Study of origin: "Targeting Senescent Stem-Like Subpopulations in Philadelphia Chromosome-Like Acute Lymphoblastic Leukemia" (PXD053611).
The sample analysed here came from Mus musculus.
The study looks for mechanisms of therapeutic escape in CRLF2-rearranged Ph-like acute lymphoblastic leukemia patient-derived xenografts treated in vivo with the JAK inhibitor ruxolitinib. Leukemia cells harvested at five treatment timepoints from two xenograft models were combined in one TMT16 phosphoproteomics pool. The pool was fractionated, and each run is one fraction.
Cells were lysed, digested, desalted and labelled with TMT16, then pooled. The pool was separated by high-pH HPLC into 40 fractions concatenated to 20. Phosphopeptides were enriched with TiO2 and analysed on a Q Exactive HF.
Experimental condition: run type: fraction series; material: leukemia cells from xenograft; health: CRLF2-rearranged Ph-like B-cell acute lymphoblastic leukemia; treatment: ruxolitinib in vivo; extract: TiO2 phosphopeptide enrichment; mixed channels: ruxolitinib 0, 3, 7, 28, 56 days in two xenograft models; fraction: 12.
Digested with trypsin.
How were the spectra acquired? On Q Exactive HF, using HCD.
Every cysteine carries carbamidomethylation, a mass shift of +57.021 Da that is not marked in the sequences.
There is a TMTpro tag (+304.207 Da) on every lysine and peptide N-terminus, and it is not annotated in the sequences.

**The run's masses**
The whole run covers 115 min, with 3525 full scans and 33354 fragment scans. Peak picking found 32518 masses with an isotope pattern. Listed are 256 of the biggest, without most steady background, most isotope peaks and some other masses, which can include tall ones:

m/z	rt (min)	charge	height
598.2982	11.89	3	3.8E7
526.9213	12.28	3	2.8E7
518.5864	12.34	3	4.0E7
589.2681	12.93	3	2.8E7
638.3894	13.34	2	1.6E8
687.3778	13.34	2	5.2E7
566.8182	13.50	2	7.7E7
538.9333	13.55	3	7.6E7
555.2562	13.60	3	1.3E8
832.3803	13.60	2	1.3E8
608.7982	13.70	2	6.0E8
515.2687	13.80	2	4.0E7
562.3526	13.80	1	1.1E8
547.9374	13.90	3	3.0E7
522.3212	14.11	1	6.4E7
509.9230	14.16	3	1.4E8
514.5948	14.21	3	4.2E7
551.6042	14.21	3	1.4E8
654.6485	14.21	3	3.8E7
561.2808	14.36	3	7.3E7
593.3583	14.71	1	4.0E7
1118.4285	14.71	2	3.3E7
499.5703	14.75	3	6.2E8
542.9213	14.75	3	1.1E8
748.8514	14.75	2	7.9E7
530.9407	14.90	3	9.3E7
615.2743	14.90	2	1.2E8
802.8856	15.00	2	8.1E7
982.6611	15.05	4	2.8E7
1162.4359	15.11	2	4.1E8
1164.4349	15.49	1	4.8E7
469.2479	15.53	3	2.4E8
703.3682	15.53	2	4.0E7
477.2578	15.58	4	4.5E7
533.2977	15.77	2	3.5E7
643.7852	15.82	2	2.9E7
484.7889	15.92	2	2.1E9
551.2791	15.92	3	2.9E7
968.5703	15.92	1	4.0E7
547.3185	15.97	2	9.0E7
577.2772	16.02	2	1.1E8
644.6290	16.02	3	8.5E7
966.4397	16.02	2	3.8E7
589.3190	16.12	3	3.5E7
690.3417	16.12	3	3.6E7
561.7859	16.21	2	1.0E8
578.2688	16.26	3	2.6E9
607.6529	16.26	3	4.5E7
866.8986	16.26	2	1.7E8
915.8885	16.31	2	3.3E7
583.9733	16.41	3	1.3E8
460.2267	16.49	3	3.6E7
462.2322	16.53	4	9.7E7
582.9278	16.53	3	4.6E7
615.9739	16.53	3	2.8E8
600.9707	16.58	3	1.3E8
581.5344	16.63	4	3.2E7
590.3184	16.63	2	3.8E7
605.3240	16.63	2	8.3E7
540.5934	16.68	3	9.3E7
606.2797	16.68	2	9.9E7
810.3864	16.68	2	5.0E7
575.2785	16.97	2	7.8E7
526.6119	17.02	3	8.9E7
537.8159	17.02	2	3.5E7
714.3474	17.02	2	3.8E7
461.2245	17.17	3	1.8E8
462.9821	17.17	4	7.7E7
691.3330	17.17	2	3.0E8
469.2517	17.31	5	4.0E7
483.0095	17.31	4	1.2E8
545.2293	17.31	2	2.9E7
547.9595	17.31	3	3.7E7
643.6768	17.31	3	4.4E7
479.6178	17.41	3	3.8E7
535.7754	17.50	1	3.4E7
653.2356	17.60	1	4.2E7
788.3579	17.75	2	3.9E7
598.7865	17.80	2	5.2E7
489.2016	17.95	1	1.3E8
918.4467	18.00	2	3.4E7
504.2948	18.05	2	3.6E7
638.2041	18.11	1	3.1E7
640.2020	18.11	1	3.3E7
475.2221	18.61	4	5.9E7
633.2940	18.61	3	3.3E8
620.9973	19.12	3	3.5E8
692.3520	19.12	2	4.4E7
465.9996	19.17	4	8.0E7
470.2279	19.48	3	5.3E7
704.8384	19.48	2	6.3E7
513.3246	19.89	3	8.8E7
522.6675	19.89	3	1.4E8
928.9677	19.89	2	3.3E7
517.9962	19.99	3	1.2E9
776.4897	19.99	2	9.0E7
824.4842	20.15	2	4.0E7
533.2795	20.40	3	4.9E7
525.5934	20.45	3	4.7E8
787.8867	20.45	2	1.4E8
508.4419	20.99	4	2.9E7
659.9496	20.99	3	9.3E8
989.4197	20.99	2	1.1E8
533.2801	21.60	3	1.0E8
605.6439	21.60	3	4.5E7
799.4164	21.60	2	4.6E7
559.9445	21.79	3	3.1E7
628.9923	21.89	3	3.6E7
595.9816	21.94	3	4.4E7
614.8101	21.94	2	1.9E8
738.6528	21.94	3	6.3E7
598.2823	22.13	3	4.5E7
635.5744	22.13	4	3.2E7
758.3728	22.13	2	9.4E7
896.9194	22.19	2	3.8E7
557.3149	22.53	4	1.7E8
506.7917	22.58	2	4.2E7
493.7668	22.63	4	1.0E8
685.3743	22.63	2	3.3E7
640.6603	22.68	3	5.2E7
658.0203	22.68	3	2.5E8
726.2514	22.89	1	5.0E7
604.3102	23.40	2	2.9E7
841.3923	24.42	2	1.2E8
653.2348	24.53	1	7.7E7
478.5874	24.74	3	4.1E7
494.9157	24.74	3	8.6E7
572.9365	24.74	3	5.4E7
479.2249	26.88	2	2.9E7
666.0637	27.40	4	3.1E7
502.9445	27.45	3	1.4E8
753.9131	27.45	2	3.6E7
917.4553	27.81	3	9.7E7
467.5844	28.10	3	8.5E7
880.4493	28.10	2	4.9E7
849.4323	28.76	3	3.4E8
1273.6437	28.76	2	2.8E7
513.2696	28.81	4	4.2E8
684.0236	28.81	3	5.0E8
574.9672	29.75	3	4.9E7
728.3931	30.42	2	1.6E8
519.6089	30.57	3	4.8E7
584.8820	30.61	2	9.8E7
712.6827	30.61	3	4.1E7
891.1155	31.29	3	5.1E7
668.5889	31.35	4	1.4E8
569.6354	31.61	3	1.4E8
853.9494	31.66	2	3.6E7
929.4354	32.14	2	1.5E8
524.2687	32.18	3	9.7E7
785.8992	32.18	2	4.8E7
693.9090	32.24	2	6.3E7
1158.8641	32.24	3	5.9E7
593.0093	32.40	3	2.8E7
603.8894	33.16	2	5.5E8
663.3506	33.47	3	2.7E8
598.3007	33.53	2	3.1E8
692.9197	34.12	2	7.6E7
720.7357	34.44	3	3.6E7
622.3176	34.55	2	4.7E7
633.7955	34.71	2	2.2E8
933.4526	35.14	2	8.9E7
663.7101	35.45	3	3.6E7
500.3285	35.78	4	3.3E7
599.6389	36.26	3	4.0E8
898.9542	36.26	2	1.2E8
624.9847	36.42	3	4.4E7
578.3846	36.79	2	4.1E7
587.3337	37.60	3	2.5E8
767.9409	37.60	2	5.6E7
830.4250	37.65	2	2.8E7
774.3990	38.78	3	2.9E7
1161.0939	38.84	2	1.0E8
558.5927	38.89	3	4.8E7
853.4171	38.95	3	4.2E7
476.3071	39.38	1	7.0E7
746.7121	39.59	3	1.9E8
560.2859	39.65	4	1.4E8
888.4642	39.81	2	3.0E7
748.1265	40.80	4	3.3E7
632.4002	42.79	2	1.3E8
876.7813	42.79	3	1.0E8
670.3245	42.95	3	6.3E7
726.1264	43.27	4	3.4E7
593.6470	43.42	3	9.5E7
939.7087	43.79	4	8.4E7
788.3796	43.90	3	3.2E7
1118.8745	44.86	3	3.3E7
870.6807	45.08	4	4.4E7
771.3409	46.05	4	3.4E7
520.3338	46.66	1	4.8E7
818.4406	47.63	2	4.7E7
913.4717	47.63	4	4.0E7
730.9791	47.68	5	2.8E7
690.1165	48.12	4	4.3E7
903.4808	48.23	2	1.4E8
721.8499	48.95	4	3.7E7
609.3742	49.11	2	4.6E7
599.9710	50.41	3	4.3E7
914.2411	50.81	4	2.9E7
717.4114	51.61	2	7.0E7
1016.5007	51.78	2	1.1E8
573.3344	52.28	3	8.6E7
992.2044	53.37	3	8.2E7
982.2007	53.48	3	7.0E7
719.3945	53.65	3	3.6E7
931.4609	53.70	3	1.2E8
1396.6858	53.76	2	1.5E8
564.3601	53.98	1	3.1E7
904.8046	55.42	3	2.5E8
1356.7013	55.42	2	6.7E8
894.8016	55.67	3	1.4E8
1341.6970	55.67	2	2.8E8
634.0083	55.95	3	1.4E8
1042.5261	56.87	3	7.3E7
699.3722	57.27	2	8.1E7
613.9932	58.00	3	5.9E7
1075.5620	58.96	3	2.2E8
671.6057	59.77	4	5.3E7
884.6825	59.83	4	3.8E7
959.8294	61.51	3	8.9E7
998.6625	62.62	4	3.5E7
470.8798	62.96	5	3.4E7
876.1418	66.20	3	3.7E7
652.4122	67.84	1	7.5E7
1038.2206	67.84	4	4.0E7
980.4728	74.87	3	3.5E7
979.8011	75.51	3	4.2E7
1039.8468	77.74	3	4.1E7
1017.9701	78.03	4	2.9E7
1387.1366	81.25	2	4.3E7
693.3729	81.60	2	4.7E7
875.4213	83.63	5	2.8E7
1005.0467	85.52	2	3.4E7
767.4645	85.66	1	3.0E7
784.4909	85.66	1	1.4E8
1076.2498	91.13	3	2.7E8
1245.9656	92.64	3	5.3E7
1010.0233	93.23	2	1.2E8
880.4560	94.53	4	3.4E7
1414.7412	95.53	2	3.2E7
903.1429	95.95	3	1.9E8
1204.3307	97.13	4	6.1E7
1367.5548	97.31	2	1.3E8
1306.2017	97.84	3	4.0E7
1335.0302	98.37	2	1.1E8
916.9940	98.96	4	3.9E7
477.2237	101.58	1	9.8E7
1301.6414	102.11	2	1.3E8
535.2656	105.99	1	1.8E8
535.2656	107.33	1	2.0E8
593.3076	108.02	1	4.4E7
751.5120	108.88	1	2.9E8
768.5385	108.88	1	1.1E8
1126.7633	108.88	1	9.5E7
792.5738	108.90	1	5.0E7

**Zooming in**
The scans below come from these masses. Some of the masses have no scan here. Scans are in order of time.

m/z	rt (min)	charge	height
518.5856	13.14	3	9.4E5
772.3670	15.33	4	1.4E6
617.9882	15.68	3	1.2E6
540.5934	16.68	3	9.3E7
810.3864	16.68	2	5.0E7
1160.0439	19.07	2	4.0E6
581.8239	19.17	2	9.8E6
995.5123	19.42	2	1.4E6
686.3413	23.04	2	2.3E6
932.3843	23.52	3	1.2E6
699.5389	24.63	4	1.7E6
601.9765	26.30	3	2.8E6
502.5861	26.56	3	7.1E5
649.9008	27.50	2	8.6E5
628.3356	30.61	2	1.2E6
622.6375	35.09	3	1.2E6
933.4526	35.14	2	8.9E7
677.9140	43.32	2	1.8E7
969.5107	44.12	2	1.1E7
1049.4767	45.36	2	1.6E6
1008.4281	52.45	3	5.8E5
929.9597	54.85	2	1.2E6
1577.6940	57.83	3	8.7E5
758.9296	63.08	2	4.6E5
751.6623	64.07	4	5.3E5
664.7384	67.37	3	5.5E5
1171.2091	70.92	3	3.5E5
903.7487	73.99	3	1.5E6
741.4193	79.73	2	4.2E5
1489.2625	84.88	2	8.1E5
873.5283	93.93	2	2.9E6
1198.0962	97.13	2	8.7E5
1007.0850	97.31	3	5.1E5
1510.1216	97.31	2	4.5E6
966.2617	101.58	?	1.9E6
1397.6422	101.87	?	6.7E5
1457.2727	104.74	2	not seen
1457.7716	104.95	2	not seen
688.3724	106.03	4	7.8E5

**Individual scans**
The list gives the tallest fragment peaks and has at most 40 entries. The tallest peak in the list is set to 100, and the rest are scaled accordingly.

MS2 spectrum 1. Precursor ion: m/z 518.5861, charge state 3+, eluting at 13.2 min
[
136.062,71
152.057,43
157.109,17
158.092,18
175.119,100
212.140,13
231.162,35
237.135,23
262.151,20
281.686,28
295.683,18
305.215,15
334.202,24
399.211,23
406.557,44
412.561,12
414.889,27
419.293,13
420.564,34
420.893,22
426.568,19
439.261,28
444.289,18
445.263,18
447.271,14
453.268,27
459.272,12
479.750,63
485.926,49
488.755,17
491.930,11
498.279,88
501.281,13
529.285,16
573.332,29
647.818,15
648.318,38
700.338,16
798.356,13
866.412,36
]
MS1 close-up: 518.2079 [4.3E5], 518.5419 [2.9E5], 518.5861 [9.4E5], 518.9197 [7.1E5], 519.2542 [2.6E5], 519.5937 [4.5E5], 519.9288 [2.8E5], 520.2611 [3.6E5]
Top candidate: REPS[Phospho]SDVHSR (confidence 0.95)
Assigned peaks:
mz,ion
157.109,y1-H2O
158.092,y1-NH3
175.119,y1
231.162,b1++
237.135,int(VH)
262.151,y2
295.683,b2++
305.215,tag ion
399.211,y3
479.750,b6-H3PO4++
485.926,prec-H3PO4+++
498.279,y4
529.285,b7-H3PO4++
573.332,b2-NH3
700.338,y6
866.412,y8-H3PO4

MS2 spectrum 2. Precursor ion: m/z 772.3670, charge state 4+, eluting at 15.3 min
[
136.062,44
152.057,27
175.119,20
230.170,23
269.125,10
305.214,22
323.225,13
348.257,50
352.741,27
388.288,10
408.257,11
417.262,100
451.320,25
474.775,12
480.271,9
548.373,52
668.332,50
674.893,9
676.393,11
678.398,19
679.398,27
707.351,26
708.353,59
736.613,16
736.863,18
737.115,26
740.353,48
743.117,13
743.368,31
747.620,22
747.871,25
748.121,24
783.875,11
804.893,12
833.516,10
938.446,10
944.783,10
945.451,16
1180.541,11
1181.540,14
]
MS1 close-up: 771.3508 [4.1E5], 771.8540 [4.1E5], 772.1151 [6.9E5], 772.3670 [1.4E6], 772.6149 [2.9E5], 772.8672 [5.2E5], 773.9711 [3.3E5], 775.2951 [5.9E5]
Top candidate: RQNQQSSSDSGSSSTS[Phospho]EDERPK at M+1 (confidence 0.30) or RQNQQSSSDSGSSS[Phospho]TSEDERPK at M+1 (confidence 0.25) or RQNQQSSSDSGSSST[Phospho]SEDERPK at M+1 (confidence 0.15) or RQNQQSSSDSGSS[Phospho]STSEDERPK at M+1 (confidence 0.15)
The fragments leave the site open.
Assigned peaks for the leading candidate:
mz,ion
305.214,tag ion
352.741,y3++
408.257,y4-H2O++
417.262,y4++
451.320,y1
474.775,y5++
480.271,b5++
548.373,y2
668.332,b9++
740.353,b11++
747.620,prec-H3PO4++++
747.871,prec-H3PO4++++ iso1
748.121,prec-H3PO4++++ iso2
783.875,b12++
833.516,y4

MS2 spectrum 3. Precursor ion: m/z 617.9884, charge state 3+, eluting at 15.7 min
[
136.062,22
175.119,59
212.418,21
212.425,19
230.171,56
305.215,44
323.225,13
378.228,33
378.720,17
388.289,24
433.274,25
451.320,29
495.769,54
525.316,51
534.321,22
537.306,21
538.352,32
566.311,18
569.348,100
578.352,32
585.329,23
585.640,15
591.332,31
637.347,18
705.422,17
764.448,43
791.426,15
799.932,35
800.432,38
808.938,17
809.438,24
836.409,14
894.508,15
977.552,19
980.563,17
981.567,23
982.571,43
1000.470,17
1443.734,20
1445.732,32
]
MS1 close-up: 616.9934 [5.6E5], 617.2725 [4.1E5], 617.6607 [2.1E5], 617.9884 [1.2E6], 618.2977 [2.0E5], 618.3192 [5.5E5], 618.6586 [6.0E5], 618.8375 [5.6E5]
Top candidate: SSSAQRS[Phospho]PESK (confidence 0.99)
Assigned peaks:
mz,ion
305.215,tag ion
451.320,y1
495.769,b7-H3PO4++
538.352,y2
566.311,b3
585.329,prec-H3PO4+++
637.347,b4
764.448,y4

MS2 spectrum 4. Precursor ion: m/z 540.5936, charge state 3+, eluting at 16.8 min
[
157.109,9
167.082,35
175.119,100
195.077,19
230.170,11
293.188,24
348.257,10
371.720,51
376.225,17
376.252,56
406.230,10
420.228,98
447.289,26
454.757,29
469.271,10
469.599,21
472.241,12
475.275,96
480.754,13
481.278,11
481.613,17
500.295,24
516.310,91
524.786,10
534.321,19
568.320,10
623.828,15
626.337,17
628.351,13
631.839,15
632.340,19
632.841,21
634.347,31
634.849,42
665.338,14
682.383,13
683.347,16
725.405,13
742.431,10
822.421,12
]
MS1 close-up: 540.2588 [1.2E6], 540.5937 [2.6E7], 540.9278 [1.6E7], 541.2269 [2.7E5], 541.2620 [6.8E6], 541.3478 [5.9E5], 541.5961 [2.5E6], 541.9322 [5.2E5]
Top candidate: AAS[Phospho]PS[Phospho]PQSVRR (confidence 0.99)
Assigned peaks:
mz,ion
157.109,y1-H2O
175.119,y1
348.257,a1
371.720,y6++
376.252,b1
406.230,y7-H3PO4++
447.289,b2
454.757,y8-H3PO4++
500.295,y4-NH3
516.310,b3-H3PO4
568.320,int(PQSVR)
628.351,y5-NH3
725.405,y6-NH3
742.431,y6

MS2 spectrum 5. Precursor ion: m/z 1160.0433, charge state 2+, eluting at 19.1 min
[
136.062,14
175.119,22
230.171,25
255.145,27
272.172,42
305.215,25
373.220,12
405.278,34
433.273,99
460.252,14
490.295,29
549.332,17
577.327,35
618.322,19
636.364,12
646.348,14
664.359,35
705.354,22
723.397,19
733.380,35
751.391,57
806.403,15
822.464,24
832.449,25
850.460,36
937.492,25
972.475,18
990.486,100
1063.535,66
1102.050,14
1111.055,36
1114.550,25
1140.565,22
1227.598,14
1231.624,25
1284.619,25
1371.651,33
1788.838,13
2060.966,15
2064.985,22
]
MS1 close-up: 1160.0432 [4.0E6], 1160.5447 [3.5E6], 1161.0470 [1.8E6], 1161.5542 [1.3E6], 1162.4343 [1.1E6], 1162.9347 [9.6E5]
Top candidate: QGSSSVSGS[Phospho]PAPSTSGTSTPR (confidence 0.90) or QGSSSVSGSPAPS[Phospho]TSGTSTPR (confidence 0.05)
The fragments leave the site open.
Assigned peaks for the leading candidate:
mz,ion
175.119,y1
255.145,y2-NH3
272.172,y2
305.215,tag ion
373.220,y3
405.278,a1
433.273,b1
460.252,y4
490.295,b2
549.332,a3
577.327,b3
618.322,y6
636.364,a4
646.348,b4-H2O
664.359,b4
705.354,y7
723.397,a5
733.380,b5-H2O
751.391,b5
806.403,y8
822.464,a6
832.449,b6-H2O
850.460,b6
937.492,b7
972.475,y10-H2O
990.486,y10
1063.535,b9-H3PO4
1111.055,prec-H3PO4++
1140.565,y12-H2O
1227.598,y13-H3PO4
1231.624,b11-H3PO4
1284.619,y14-H3PO4
1371.651,y15-H3PO4
1788.838,y20-H3PO4

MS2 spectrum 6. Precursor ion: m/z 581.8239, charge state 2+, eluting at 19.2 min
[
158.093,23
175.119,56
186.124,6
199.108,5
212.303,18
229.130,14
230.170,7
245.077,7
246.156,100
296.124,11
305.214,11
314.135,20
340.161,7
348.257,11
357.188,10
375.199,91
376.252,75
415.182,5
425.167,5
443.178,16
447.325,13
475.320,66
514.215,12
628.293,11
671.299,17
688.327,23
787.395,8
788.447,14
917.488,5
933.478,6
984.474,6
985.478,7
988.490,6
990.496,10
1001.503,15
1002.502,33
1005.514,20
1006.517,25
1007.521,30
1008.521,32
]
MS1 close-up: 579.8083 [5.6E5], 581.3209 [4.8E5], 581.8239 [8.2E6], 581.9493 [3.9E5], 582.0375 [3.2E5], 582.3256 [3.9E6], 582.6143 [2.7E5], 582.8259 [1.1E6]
Top candidate: AVPTDEAR (confidence 0.99)
Assigned peaks:
mz,ion
158.093,y1-NH3
175.119,y1
199.108,int(PT)
229.130,y2-NH3
245.077,int(DE)
246.156,y2
296.124,int(PTD-H2O)
305.214,tag ion
314.135,int(PTD)
348.257,a1
357.188,y3-H2O
375.199,y3
376.252,b1
443.178,int(PTDE)
447.325,a2
475.320,b2
514.215,int(PTDEA)
671.299,y6-NH3
688.327,y6
787.395,y7
788.447,b5
917.488,b6

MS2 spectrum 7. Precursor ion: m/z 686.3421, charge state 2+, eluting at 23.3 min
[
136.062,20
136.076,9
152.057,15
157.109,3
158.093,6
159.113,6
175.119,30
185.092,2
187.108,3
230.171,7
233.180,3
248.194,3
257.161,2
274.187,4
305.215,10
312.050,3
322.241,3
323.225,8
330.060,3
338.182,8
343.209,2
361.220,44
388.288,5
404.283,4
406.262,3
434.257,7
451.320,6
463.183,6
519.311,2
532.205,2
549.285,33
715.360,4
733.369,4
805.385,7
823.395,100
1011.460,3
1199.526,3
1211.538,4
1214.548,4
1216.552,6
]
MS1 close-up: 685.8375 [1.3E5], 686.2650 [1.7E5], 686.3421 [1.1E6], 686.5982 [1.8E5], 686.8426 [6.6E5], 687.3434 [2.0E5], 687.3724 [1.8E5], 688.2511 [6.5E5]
Top candidate: EDPSYDSVR (confidence 0.99)
Assigned peaks:
mz,ion
136.076,imm(Y)
157.109,y1-H2O
158.093,y1-NH3
159.113,int(SV-CO)
175.119,y1
185.092,int(PS)
187.108,int(SV)
257.161,y2-NH3
274.187,y2
305.215,tag ion
343.209,y3-H2O
361.220,y3
406.262,a1
434.257,b1
463.183,int(DPSY)
549.285,b2
715.360,b4-H2O
733.369,b4
805.385,y7-H2O
823.395,y7
1011.460,b6

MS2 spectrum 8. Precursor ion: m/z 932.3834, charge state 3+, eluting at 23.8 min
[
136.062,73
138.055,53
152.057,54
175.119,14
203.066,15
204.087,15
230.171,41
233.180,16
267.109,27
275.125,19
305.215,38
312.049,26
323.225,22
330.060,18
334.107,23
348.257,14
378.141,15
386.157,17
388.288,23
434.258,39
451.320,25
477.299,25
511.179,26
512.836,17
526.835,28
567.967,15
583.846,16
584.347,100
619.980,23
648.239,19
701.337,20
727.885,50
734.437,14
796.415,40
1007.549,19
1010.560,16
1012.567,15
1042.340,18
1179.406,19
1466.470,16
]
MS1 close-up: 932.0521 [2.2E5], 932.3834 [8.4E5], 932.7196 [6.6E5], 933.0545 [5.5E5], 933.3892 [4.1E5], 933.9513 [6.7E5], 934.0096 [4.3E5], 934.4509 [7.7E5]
Top candidate: ESKVN[Deamidated]GDDHHEEDM[Oxidation]DMS[Phospho]D (confidence 0.75)
Assigned peaks:
mz,ion
203.066,y2-H3PO4
305.215,tag ion
334.107,y3-H3PO4
434.258,b1
477.299,b3++
511.179,int(HEED)
526.835,b4++
584.347,b5++
727.885,b8++
734.437,int(SKVN[Deamidated])
796.415,b9++

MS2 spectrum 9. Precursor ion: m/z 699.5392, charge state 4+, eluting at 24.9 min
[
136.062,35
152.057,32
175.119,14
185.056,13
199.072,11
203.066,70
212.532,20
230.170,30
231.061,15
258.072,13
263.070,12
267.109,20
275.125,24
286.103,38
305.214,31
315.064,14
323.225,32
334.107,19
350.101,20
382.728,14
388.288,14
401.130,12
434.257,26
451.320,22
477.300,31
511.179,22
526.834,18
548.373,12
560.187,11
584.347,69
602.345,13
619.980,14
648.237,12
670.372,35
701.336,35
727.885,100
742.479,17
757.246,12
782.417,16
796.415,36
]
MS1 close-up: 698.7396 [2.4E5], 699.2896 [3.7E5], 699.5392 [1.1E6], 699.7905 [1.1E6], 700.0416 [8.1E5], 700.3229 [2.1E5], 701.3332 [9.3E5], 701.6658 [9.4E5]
Top candidate: ESKVN[Deamidated]GDDHHEEDM[Oxidation]DMS[Phospho]D (confidence 0.70)
Assigned peaks:
mz,ion
203.066,y2-H3PO4
231.061,int(DD)
263.070,int(DM[Oxidation])
267.109,int(HE)
275.125,int(HH)
305.214,tag ion
334.107,y3-H3PO4
434.257,b1
477.300,b3++
511.179,int(HEED)
526.834,b4++
584.347,b5++
619.980,b11+++
670.372,b7++
701.336,b13+++
727.885,b8++
796.415,b9++

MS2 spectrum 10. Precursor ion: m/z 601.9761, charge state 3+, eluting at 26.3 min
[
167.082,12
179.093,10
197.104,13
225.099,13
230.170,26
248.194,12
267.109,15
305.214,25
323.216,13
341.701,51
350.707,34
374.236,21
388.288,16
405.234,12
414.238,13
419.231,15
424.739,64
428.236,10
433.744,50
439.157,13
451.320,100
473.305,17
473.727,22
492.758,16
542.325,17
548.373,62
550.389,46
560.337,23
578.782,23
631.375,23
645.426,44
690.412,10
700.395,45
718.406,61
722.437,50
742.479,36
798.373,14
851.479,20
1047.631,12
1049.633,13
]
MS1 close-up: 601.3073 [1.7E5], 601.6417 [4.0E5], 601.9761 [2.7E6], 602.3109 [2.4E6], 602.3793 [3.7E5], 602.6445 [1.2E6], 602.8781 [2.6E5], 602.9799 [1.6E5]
Top candidate: S[Phospho]VSASHEGDVK (confidence 0.80) or SVS[Phospho]ASHEGDVK (confidence 0.15)
The fragments leave the site open.
Assigned peaks for the leading candidate:
mz,ion
305.214,tag ion
428.236,b6-H3PO4++
439.157,int(HEGD)
451.320,y1
473.305,b2-H3PO4
492.758,b7-H3PO4++
550.389,y2
560.337,b3-H3PO4
578.782,b9-H3PO4++
631.375,b4-H3PO4
718.406,b5-H3PO4
722.437,y4
798.373,b5-H2O
851.479,y5

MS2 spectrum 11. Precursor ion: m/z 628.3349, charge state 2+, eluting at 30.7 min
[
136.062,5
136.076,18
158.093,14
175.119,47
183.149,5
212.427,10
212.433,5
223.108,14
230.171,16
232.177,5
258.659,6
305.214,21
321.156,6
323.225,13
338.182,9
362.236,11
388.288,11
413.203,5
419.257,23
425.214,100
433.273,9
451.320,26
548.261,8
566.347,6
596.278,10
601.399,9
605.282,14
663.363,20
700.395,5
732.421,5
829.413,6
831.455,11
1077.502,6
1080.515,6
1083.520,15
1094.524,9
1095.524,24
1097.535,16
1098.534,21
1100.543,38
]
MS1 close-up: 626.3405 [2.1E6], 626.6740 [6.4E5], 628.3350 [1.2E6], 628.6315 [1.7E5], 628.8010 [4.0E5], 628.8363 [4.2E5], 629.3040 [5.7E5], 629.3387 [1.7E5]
Top candidate: GGPLSDSYR (confidence 0.99)
Assigned peaks:
mz,ion
136.076,imm(Y)
158.093,y1-NH3
175.119,y1
305.214,tag ion
321.156,y2-NH3
338.182,y2
362.236,b1
413.203,int(PLSD)
419.257,b2
425.214,y3
831.455,b6

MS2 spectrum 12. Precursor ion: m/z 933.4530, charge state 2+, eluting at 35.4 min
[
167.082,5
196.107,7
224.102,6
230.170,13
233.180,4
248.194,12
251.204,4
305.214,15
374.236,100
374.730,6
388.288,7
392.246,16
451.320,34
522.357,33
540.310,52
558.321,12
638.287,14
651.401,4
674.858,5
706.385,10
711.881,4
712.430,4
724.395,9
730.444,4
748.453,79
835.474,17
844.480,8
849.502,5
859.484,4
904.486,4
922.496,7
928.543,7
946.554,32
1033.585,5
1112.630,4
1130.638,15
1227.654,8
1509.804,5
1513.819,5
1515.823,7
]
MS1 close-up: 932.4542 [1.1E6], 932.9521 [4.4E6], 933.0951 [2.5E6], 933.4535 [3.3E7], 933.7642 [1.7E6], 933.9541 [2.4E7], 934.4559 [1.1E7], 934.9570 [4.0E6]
Top candidate: S[Phospho]PS[Phospho]PSPTPEAK (confidence 0.95)
Assigned peaks:
mz,ion
305.214,tag ion
451.320,y1
522.357,y2
638.287,b3-H3PO4
651.401,y3
730.444,y4-H2O
748.453,y4
849.502,y5
928.543,y6-H2O
946.554,y6
1033.585,y7
1112.630,y8-H2O
1130.638,y8

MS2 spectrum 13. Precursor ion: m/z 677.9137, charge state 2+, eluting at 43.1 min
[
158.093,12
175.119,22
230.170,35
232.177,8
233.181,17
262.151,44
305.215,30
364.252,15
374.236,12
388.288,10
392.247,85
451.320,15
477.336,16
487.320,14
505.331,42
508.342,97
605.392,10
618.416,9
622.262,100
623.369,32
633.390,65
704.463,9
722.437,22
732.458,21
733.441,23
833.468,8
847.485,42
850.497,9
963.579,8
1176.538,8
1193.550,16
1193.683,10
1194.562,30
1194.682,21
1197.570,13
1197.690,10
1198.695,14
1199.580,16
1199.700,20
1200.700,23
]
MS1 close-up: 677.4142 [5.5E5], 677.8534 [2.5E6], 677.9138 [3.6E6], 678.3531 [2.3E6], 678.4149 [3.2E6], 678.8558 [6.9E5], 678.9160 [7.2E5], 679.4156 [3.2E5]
Top candidate: SIQVDGK (confidence 0.95)
Assigned peaks:
mz,ion
305.215,tag ion
364.252,a1
392.247,b1
451.320,y1
477.336,a2
487.320,b2-H2O
505.331,b2
508.342,y2
605.392,a3
623.369,y3
633.390,b3
704.463,a4
722.437,y4
732.458,b4
833.468,y5-NH3
847.485,b5
850.497,y5
963.579,y6

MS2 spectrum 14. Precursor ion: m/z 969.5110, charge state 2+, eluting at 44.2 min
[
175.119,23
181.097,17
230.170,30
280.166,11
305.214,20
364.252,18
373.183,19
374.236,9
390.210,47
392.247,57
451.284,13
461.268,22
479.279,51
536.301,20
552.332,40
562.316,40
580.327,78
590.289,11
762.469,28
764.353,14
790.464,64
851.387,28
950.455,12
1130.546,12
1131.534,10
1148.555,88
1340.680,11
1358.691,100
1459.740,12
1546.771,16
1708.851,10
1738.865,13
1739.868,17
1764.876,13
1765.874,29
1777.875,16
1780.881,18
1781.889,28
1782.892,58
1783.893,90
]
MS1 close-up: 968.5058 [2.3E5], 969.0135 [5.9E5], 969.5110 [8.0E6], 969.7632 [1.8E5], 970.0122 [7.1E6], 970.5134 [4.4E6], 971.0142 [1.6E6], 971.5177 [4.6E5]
Top candidate: SSTPLPTVSSSAENTR (confidence 0.99)
Assigned peaks:
mz,ion
175.119,y1
305.214,tag ion
364.252,a1
373.183,y3-NH3
390.210,y3
392.247,b1
451.284,a2
461.268,b2-H2O
479.279,b2
552.332,a3
562.316,b3-H2O
580.327,b3
590.289,y5
762.469,a5
764.353,y7
790.464,b5
851.387,y8
950.455,y9
1130.546,y11-H2O
1131.534,y11-NH3
1148.555,y11
1340.680,y13-H2O
1358.691,y13
1459.740,y14
1546.771,y15

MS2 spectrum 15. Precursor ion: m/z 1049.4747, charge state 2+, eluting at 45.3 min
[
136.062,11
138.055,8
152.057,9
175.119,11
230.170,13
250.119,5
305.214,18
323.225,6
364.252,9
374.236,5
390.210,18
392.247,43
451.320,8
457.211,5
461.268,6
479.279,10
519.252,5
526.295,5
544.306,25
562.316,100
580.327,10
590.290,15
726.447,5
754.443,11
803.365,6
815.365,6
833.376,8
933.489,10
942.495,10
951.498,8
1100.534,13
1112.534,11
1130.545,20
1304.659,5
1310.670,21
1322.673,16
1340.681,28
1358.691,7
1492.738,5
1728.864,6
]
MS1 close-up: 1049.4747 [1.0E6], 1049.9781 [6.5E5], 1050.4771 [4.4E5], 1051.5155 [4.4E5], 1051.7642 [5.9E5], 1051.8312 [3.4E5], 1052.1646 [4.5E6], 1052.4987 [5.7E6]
Top candidate: SST[Phospho]PLPTVSSS[Phospho]AENTR (confidence 0.40) or SST[Phospho]PLPTVS[Phospho]SSAENTR (confidence 0.30) or SST[Phospho]PLPTVSS[Phospho]SAENTR (confidence 0.20)
The fragments leave the site open.
Assigned peaks for the leading candidate:
mz,ion
175.119,y1
305.214,tag ion
364.252,a1
390.210,y3
392.247,b1
461.268,b2-H2O
479.279,b2
519.252,y4
562.316,b3-H3PO4
590.290,y5
833.376,y8-H3PO4
1130.545,y11-H3PO4
1340.681,y13-H3PO4

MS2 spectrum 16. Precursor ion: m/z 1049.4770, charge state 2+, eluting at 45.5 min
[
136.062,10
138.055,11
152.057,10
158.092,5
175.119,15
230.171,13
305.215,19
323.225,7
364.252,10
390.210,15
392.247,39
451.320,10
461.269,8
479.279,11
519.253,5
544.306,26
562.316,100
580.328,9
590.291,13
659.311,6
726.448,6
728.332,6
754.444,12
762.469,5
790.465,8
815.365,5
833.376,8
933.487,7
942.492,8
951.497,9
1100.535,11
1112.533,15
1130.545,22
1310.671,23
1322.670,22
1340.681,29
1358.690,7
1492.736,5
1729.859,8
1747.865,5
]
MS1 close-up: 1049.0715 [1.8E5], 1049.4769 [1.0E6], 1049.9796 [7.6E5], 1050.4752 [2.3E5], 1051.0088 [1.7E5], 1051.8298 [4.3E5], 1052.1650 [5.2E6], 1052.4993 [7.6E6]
Relative to scan 14, this peptide measures about 159.93 Da heavier. Shared peaks include that scan's b1, b2, y1, y3 and y5.
Top candidate: SST[Phospho]PLPTVSSS[Phospho]AENTR (confidence 0.65) or SSTPLPT[Phospho]VSSS[Phospho]AENTR (confidence 0.20)
The fragments leave the site open.
Assigned peaks for the leading candidate:
mz,ion
158.092,y1-NH3
175.119,y1
305.215,tag ion
364.252,a1
390.210,y3
392.247,b1
461.269,b2-H2O
479.279,b2
519.253,y4
562.316,b3-H3PO4
590.291,y5
659.311,y6-H3PO4
833.376,y8-H3PO4
1130.545,y11-H3PO4
1340.681,y13-H3PO4

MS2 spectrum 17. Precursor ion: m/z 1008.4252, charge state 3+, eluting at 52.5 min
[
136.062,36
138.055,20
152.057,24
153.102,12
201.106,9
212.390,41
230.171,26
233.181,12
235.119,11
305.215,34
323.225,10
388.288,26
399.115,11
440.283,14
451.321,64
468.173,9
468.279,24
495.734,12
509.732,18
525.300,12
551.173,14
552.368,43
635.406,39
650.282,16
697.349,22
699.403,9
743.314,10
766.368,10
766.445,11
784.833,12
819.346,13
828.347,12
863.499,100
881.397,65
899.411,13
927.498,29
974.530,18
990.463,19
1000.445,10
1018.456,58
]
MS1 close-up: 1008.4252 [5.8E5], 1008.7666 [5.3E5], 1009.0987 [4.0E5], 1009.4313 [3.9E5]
Top candidate: YGGDS[Phospho]DHPSDGETS[Phospho]VQPMM[Oxidation]TK (confidence 0.40) or YGGDS[Phospho]DHPS[Phospho]DGETSVQPMM[Oxidation]TK (confidence 0.35) or YGGDS[Phospho]DHPSDGET[Phospho]SVQPMM[Oxidation]TK (confidence 0.20)
The fragments leave the site open.
Assigned peaks for the leading candidate:
mz,ion
305.215,tag ion
440.283,a1
451.321,y1
468.279,b1
509.732,b7-H3PO4++
525.300,b2
552.368,y2
635.406,y3-CH4SO
697.349,b4
699.403,y3
766.368,b5-H3PO4
766.445,y4-CH4SO
863.499,y5-CH4SO
881.397,b6-H3PO4
927.498,y5
1018.456,b7-H3PO4

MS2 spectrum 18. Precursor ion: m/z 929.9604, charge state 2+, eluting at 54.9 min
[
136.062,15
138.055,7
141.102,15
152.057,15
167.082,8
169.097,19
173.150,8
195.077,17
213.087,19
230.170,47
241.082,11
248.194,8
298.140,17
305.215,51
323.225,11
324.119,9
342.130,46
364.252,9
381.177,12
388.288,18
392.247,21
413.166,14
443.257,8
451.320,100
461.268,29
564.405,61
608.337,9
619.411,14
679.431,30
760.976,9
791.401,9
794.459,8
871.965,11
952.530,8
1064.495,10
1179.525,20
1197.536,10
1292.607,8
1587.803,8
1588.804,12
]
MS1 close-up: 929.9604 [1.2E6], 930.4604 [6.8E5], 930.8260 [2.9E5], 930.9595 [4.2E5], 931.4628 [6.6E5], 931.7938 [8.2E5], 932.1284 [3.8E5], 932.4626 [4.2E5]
Top candidate: SS[Phospho]FSNSADDIK (confidence 0.80) or SSFS[Phospho]NSADDIK (confidence 0.15)
The fragments leave the site open.
Assigned peaks for the leading candidate:
mz,ion
305.215,tag ion
364.252,a1
392.247,b1
451.320,y1
461.268,b2-H3PO4
564.405,y2
608.337,b3-H3PO4
679.431,y3
794.459,y4
952.530,y6
1197.536,b9-H3PO4

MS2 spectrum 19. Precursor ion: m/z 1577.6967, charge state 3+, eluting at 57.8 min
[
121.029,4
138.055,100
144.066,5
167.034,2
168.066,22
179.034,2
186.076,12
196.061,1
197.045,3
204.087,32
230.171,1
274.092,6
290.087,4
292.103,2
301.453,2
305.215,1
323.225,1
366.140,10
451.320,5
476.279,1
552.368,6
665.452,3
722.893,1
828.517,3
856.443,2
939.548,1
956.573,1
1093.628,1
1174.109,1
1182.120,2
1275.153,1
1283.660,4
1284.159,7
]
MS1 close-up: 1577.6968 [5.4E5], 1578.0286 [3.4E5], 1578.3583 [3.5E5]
Top candidate: GN[Glycan:HexNAc4Hex6NeuAc2]ITEYQCHQYITK at M+1 (confidence 0.90)
Assigned peaks:
mz,ion
138.055,ox HexNAc fragment
144.066,ox HexNAc fragment
168.066,ox HexNAc-2H2O
186.076,ox HexNAc-H2O
204.087,ox HexNAc
274.092,ox NeuAc-H2O
292.103,ox NeuAc
305.215,tag ion
366.140,ox HexHexNAc
451.320,y1
476.279,b2
552.368,y2
665.452,y3
828.517,y4
939.548,y5-NH3
956.573,y5
1093.628,y6
1182.120,Y0++
1283.660,Y1++
1284.159,Y1++ iso1

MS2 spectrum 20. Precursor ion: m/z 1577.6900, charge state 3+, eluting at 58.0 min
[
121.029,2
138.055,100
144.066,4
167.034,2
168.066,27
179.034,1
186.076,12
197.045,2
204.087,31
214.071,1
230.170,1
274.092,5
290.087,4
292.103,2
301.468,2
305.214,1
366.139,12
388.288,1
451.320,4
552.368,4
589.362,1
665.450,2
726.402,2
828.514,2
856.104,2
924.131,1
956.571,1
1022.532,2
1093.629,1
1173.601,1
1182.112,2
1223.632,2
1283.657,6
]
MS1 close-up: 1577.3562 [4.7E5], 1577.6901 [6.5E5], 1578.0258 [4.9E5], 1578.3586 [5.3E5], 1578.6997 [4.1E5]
Top candidate: GN[Glycan:HexNAc4Hex6NeuAc2]ITEYQCHQYITK at M+1 (confidence 0.90)
Assigned peaks:
mz,ion
138.055,ox HexNAc fragment
144.066,ox HexNAc fragment
168.066,ox HexNAc-2H2O
186.076,ox HexNAc-H2O
204.087,ox HexNAc
274.092,ox NeuAc-H2O
292.103,ox NeuAc
305.214,tag ion
366.139,ox HexHexNAc
451.320,y1
552.368,y2
589.362,b3
665.450,y3
828.514,y4
856.104,Y1+++
956.571,y5
1093.629,y6
1182.112,Y0++
1283.657,Y1++

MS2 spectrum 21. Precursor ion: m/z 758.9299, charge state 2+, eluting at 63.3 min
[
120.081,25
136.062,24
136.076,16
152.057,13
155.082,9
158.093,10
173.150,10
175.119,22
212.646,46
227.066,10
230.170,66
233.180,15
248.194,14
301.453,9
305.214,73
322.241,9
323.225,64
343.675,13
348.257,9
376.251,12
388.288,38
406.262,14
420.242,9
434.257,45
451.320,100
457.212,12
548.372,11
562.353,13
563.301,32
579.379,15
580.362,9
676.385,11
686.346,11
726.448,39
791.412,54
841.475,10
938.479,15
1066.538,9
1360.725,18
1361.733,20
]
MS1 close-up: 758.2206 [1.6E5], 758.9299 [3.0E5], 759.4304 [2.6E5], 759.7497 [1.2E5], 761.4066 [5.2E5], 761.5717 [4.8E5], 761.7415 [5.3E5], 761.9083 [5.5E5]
Top candidate: EELDFQK (confidence 0.99)
Assigned peaks:
mz,ion
120.081,imm(F)
305.214,tag ion
406.262,a1
434.257,b1
451.320,y1
562.353,y2-NH3
563.301,b2
579.379,y2
676.385,b3
726.448,y3
791.412,b4
841.475,y4
938.479,b5
1066.538,b6

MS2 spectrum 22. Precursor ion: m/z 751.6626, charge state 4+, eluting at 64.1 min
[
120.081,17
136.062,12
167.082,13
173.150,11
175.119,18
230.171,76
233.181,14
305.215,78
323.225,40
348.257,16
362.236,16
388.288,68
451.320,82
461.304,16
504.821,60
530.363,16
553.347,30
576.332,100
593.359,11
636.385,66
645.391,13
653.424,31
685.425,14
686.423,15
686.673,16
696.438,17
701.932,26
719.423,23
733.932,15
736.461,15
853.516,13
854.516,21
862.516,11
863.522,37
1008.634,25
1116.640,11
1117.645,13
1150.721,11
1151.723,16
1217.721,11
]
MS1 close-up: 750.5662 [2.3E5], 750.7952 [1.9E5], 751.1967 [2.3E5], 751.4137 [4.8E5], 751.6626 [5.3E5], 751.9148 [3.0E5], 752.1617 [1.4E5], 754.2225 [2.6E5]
Top candidate: GVDKPPS[Phospho]PS[Phospho]PIEM[Oxidation]KK at M+1 (confidence 0.90) or GVDKPPS[Phospho]PS[Phospho]P[Oxidation]IEMKK at M+1 (confidence 0.05)
The fragments leave the site open.
Assigned peaks for the leading candidate:
mz,ion
305.215,tag ion
362.236,b1
451.320,y1
461.304,b2
504.821,b4++
553.347,b5++
576.332,b3
593.359,b6-NH3++
636.385,b7-H3PO4++
645.391,int(DKP)
653.424,y6-CH4SO++
685.425,y6++
1008.634,b4

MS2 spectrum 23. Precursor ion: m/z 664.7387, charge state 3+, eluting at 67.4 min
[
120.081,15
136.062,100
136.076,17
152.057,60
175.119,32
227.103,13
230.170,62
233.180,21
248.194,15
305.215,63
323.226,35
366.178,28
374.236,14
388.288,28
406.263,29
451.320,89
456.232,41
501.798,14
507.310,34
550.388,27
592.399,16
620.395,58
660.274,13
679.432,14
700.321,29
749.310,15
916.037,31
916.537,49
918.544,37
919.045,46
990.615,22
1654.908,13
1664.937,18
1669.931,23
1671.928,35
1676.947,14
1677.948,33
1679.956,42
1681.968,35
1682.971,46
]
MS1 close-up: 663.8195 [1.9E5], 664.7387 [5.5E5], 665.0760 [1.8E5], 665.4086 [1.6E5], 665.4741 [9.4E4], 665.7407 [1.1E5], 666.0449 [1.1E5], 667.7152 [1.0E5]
Top candidate: TTLPERPLTEVK (confidence 0.99)
Assigned peaks:
mz,ion
305.215,tag ion
406.263,b1
451.320,y1
501.798,b6++
507.310,b2
550.388,y2
592.399,a3
620.395,b3
679.432,y3
990.615,y6

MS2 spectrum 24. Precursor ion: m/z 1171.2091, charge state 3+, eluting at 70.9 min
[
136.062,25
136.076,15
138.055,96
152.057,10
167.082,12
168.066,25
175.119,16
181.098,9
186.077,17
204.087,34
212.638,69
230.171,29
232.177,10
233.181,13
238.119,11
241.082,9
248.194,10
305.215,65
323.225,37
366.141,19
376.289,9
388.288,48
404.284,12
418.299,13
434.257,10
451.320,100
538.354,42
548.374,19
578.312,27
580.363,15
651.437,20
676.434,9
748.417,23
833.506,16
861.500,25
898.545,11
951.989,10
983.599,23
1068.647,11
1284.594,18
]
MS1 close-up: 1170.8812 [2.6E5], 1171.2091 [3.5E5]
Top candidate: unidentified

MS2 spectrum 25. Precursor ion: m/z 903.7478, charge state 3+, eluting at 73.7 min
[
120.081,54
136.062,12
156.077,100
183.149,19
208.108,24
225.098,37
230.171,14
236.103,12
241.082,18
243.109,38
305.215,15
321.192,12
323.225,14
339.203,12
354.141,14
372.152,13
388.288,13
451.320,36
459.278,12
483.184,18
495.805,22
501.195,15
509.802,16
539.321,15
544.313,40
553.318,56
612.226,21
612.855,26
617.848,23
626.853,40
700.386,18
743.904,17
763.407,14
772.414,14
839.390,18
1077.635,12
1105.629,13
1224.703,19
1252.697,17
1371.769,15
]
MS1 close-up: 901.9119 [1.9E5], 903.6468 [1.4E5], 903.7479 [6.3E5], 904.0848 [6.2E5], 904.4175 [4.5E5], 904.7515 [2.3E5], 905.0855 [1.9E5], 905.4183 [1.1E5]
Top candidate: RALASNTSFFSGCS[Phospho]PIQEESH (confidence 0.70) or RALASNTSFFS[Phospho]GCSPIQEESH (confidence 0.30)
The fragments leave the site open.
Assigned peaks for the leading candidate:
mz,ion
120.081,imm(F)
156.077,y1
225.098,y2-H2O
243.109,y2
305.215,tag ion
323.225,b3++
339.203,int(PIQ)
354.141,y3-H2O
372.152,y3
459.278,b6++
483.184,y4-H2O
501.195,y4
509.802,b7++
544.313,b8-H2O++
553.318,b8++
612.226,y10++
617.848,b9-H2O++
626.853,b9++
700.386,b10++
743.904,b11++
763.407,b12-H2O++
772.414,b12++
839.390,y7
1077.635,a8
1105.629,b8
1224.703,a9
1252.697,b9

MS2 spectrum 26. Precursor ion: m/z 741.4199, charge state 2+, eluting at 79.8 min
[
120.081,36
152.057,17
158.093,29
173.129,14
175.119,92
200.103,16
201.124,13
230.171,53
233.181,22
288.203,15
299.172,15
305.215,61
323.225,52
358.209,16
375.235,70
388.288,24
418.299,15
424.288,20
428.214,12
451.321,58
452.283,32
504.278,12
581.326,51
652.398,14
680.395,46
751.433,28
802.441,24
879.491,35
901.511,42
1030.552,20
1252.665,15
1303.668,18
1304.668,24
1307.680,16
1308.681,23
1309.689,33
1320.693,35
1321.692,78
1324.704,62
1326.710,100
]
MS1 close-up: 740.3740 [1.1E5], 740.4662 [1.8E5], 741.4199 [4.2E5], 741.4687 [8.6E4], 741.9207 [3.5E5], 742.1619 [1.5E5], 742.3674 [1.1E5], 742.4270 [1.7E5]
Top candidate: FEVAQVESLR (confidence 0.99)
Assigned peaks:
mz,ion
120.081,imm(F)
158.093,y1-NH3
173.129,int(SL-CO)
175.119,y1
200.103,int(AQ)
201.124,int(SL)
288.203,y2
299.172,int(VAQ)
305.215,tag ion
358.209,y3-NH3
375.235,y3
424.288,a1
428.214,int(EVAQ)
452.283,b1
504.278,y4
581.326,b2
652.398,a3
680.395,b3
751.433,b4
802.441,y7
879.491,b5
901.511,y8
1030.552,y9

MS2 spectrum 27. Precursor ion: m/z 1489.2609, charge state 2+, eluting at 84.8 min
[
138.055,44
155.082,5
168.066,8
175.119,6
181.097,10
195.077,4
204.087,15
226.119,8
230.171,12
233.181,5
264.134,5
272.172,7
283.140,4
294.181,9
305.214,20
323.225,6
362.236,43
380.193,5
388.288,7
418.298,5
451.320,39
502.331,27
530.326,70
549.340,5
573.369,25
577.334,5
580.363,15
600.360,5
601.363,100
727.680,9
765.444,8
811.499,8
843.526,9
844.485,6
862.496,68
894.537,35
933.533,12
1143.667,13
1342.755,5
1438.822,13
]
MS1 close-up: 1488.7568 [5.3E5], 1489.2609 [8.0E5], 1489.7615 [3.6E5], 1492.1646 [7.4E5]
Top candidate: GPAAPLT[Phospho]PGPQS[Phospho]PPTPLAPGQEK at M+1 (confidence 0.95)
Assigned peaks:
mz,ion
155.082,int(PG)
226.119,int(PQ)
283.140,int(GPQ)
305.214,tag ion
362.236,b1
380.193,int(PGPQ)
451.320,y1
502.331,a3
530.326,b3
573.369,a4
577.334,int(PPTPLA)
580.363,y2
601.363,b4
765.444,y4
811.499,b6
844.485,y5-H2O
862.496,y5
894.537,b7-H3PO4
933.533,y6
1143.667,y8
1438.822,y11

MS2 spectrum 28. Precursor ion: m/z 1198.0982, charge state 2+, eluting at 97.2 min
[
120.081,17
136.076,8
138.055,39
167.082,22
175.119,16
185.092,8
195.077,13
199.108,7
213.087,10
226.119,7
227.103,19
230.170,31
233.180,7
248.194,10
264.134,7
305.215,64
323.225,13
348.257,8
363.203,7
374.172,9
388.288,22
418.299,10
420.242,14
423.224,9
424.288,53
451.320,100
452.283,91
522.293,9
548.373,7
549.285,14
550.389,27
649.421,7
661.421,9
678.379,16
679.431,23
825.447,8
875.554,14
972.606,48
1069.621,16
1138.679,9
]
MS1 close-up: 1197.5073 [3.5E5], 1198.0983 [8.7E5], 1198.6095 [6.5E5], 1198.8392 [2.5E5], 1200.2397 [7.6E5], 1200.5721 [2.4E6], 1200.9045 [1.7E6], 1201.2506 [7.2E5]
Top candidate: FPEFCSSPS[Phospho]PPVEVK (confidence 0.50) or FPEFCSS[Phospho]PSPPVEVK (confidence 0.35) or FPEFCS[Phospho]SPSPPVEVK (confidence 0.10)
The fragments leave the site open.
Assigned peaks for the leading candidate:
mz,ion
120.081,imm(F)
167.082,int(SP-H2O)
185.092,int(SP)
199.108,int(PE-CO)
227.103,int(PE)
305.215,tag ion
374.172,int(PEF)
423.224,int(PPVE)
424.288,a1
451.320,y1
452.283,b1
522.293,int(PPVEV)
550.389,y2
661.421,y3-H2O
678.379,b3
679.431,y3
825.447,b4
875.554,y5
972.606,y6
1138.679,y8-H3PO4

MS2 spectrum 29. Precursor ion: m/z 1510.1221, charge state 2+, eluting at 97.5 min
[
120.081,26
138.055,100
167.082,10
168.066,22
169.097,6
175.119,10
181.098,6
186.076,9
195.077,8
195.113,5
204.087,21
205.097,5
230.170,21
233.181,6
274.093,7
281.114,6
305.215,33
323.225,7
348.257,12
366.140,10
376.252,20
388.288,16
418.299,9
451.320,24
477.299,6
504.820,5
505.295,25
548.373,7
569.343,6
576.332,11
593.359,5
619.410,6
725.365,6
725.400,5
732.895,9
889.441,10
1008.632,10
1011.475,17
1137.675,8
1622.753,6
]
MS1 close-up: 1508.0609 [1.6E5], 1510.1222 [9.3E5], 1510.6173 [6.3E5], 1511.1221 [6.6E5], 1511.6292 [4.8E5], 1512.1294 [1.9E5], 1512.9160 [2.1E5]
Top candidate: AEAKEES[Phospho]EES[Phospho]DEDM[Oxidation]GFGLFD (confidence 0.90)
Assigned peaks:
mz,ion
120.081,imm(F)
281.114,y2
305.215,tag ion
348.257,a1
376.252,b1
477.299,a2
505.295,b2
576.332,b3
1008.632,b4
1137.675,b5

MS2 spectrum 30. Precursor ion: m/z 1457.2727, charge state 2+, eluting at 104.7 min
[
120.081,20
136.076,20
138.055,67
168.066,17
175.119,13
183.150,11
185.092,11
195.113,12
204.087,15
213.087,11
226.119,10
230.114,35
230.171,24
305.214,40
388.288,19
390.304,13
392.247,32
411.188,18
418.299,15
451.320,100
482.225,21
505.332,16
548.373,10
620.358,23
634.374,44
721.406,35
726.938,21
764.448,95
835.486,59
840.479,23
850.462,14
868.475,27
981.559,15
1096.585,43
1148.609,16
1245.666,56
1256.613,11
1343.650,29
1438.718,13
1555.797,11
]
Top candidate: SLESFLDCSLVLPPTDAPSEK (confidence 0.99)
Assigned peaks:
mz,ion
120.081,imm(F)
185.092,int(PS)
195.113,int(PP)
305.214,tag ion
392.247,b1
411.188,int(PPTD)
451.320,y1
482.225,int(PPTDA)
505.332,b2
634.374,b3
721.406,b4
764.448,y4
835.486,y5
840.479,a5
850.462,b5-H2O
868.475,b5
981.559,b6
1096.585,b7
1148.609,y8
1245.666,y9
1256.613,b8
1343.650,b9
1438.718,b10-H2O
1555.797,b11

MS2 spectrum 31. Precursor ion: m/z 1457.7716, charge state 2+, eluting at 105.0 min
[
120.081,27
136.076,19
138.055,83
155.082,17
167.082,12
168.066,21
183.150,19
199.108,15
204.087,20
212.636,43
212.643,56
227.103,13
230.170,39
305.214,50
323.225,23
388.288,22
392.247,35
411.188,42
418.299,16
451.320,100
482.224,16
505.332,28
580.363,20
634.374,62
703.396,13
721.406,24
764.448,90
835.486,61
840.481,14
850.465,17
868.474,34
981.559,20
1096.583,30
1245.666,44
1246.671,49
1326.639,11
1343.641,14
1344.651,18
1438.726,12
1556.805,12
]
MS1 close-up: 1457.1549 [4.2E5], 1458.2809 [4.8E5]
Top candidate: SLESFLDCSLVLPPTDAPSEK at M+1 (confidence 0.99)
Assigned peaks:
mz,ion
120.081,imm(F)
199.108,int(PT)
305.214,tag ion
392.247,b1
411.188,int(PPTD)
451.320,y1
482.224,int(PPTDA)
505.332,b2
580.363,y2
634.374,b3
703.396,b4-H2O
721.406,b4
764.448,y4
835.486,y5
840.481,a5
850.465,b5-H2O
868.474,b5
981.559,b6
1096.583,b7
1245.666,y9
1246.671,y9 iso1
1343.641,b9
1344.651,b9 iso1
1438.726,b10-H2O

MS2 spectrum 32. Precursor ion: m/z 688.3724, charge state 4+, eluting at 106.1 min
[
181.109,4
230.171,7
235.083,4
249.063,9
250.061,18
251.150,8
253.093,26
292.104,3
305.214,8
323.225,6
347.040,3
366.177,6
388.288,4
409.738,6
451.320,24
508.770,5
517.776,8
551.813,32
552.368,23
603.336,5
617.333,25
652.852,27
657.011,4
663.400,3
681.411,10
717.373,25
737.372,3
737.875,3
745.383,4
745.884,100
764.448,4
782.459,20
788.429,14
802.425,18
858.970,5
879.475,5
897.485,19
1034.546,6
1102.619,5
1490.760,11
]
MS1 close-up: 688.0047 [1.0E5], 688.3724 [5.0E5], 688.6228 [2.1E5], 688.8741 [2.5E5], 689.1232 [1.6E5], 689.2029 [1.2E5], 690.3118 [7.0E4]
Top candidate: ERVEAVNMAEGIIHDTETK (confidence 0.99)
Assigned peaks:
mz,ion
251.150,int(IH)
253.093,int(HD)
305.214,tag ion
366.177,int(IHD)
409.738,b4++
451.320,y1
508.770,y6-H2O++
517.776,y6++
551.813,b7++
552.368,y2
617.333,b8++
652.852,b9++
657.011,b15+++
663.400,y3-H2O
681.411,y3
717.373,b10++
737.372,b11-NH3++
737.875,b11-NH3++ iso1
745.884,b11++
764.448,y4-H2O
782.459,y4
802.425,b12++
858.970,b13++
879.475,y5-H2O
897.485,y5
1034.546,y6
1102.619,b7
1490.760,b11

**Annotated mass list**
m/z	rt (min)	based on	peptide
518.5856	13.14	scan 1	REPS[Phospho]SDVHSR
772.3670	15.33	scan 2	RQNQQSSSDSGSSSTS[Phospho]EDERPK at M+1 (site uncertain)
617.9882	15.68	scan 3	SSSAQRS[Phospho]PESK
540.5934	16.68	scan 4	AAS[Phospho]PS[Phospho]PQSVRR
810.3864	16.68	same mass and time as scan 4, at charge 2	AAS[Phospho]PS[Phospho]PQSVRR
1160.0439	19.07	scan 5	QGSSSVSGS[Phospho]PAPSTSGTSTPR (site uncertain)
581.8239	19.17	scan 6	AVPTDEAR
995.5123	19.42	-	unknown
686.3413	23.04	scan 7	EDPSYDSVR
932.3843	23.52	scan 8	ESKVN[Deamidated]GDDHHEEDM[Oxidation]DMS[Phospho]D (uncertain)
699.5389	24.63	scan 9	ESKVN[Deamidated]GDDHHEEDM[Oxidation]DMS[Phospho]D (uncertain)
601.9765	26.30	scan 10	S[Phospho]VSASHEGDVK (site uncertain)
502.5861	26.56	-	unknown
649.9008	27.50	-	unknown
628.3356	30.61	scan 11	GGPLSDSYR
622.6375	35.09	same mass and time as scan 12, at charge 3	S[Phospho]PS[Phospho]PSPTPEAK
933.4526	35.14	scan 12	S[Phospho]PS[Phospho]PSPTPEAK
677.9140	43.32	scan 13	SIQVDGK
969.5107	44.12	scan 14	SSTPLPTVSSSAENTR
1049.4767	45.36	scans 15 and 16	SST[Phospho]PLPTVSSS[Phospho]AENTR (site uncertain)
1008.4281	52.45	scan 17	YGGDS[Phospho]DHPSDGETS[Phospho]VQPMM[Oxidation]TK (site uncertain)
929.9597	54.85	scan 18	SS[Phospho]FSNSADDIK (site uncertain)
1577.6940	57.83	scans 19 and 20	GN[Glycan:HexNAc4Hex6NeuAc2]ITEYQCHQYITK at M+1
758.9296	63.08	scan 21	EELDFQK
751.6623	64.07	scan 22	GVDKPPS[Phospho]PS[Phospho]PIEM[Oxidation]KK at M+1 (site uncertain)
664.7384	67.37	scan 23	TTLPERPLTEVK
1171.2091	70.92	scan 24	unknown
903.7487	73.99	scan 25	RALASNTSFFSGCS[Phospho]PIQEESH (site uncertain)
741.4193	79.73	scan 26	FEVAQVESLR
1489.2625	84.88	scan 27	GPAAPLT[Phospho]PGPQS[Phospho]PPTPLAPGQEK at M+1
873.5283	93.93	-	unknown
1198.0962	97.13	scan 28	FPEFCSSPS[Phospho]PPVEVK (site uncertain)
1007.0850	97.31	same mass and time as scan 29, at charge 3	AEAKEES[Phospho]EES[Phospho]DEDM[Oxidation]GFGLFD
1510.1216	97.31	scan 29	AEAKEES[Phospho]EES[Phospho]DEDM[Oxidation]GFGLFD
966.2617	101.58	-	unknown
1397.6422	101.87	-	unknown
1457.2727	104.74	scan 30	SLESFLDCSLVLPPTDAPSEK
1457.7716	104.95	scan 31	SLESFLDCSLVLPPTDAPSEK at M+1
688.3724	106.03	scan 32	ERVEAVNMAEGIIHDTETK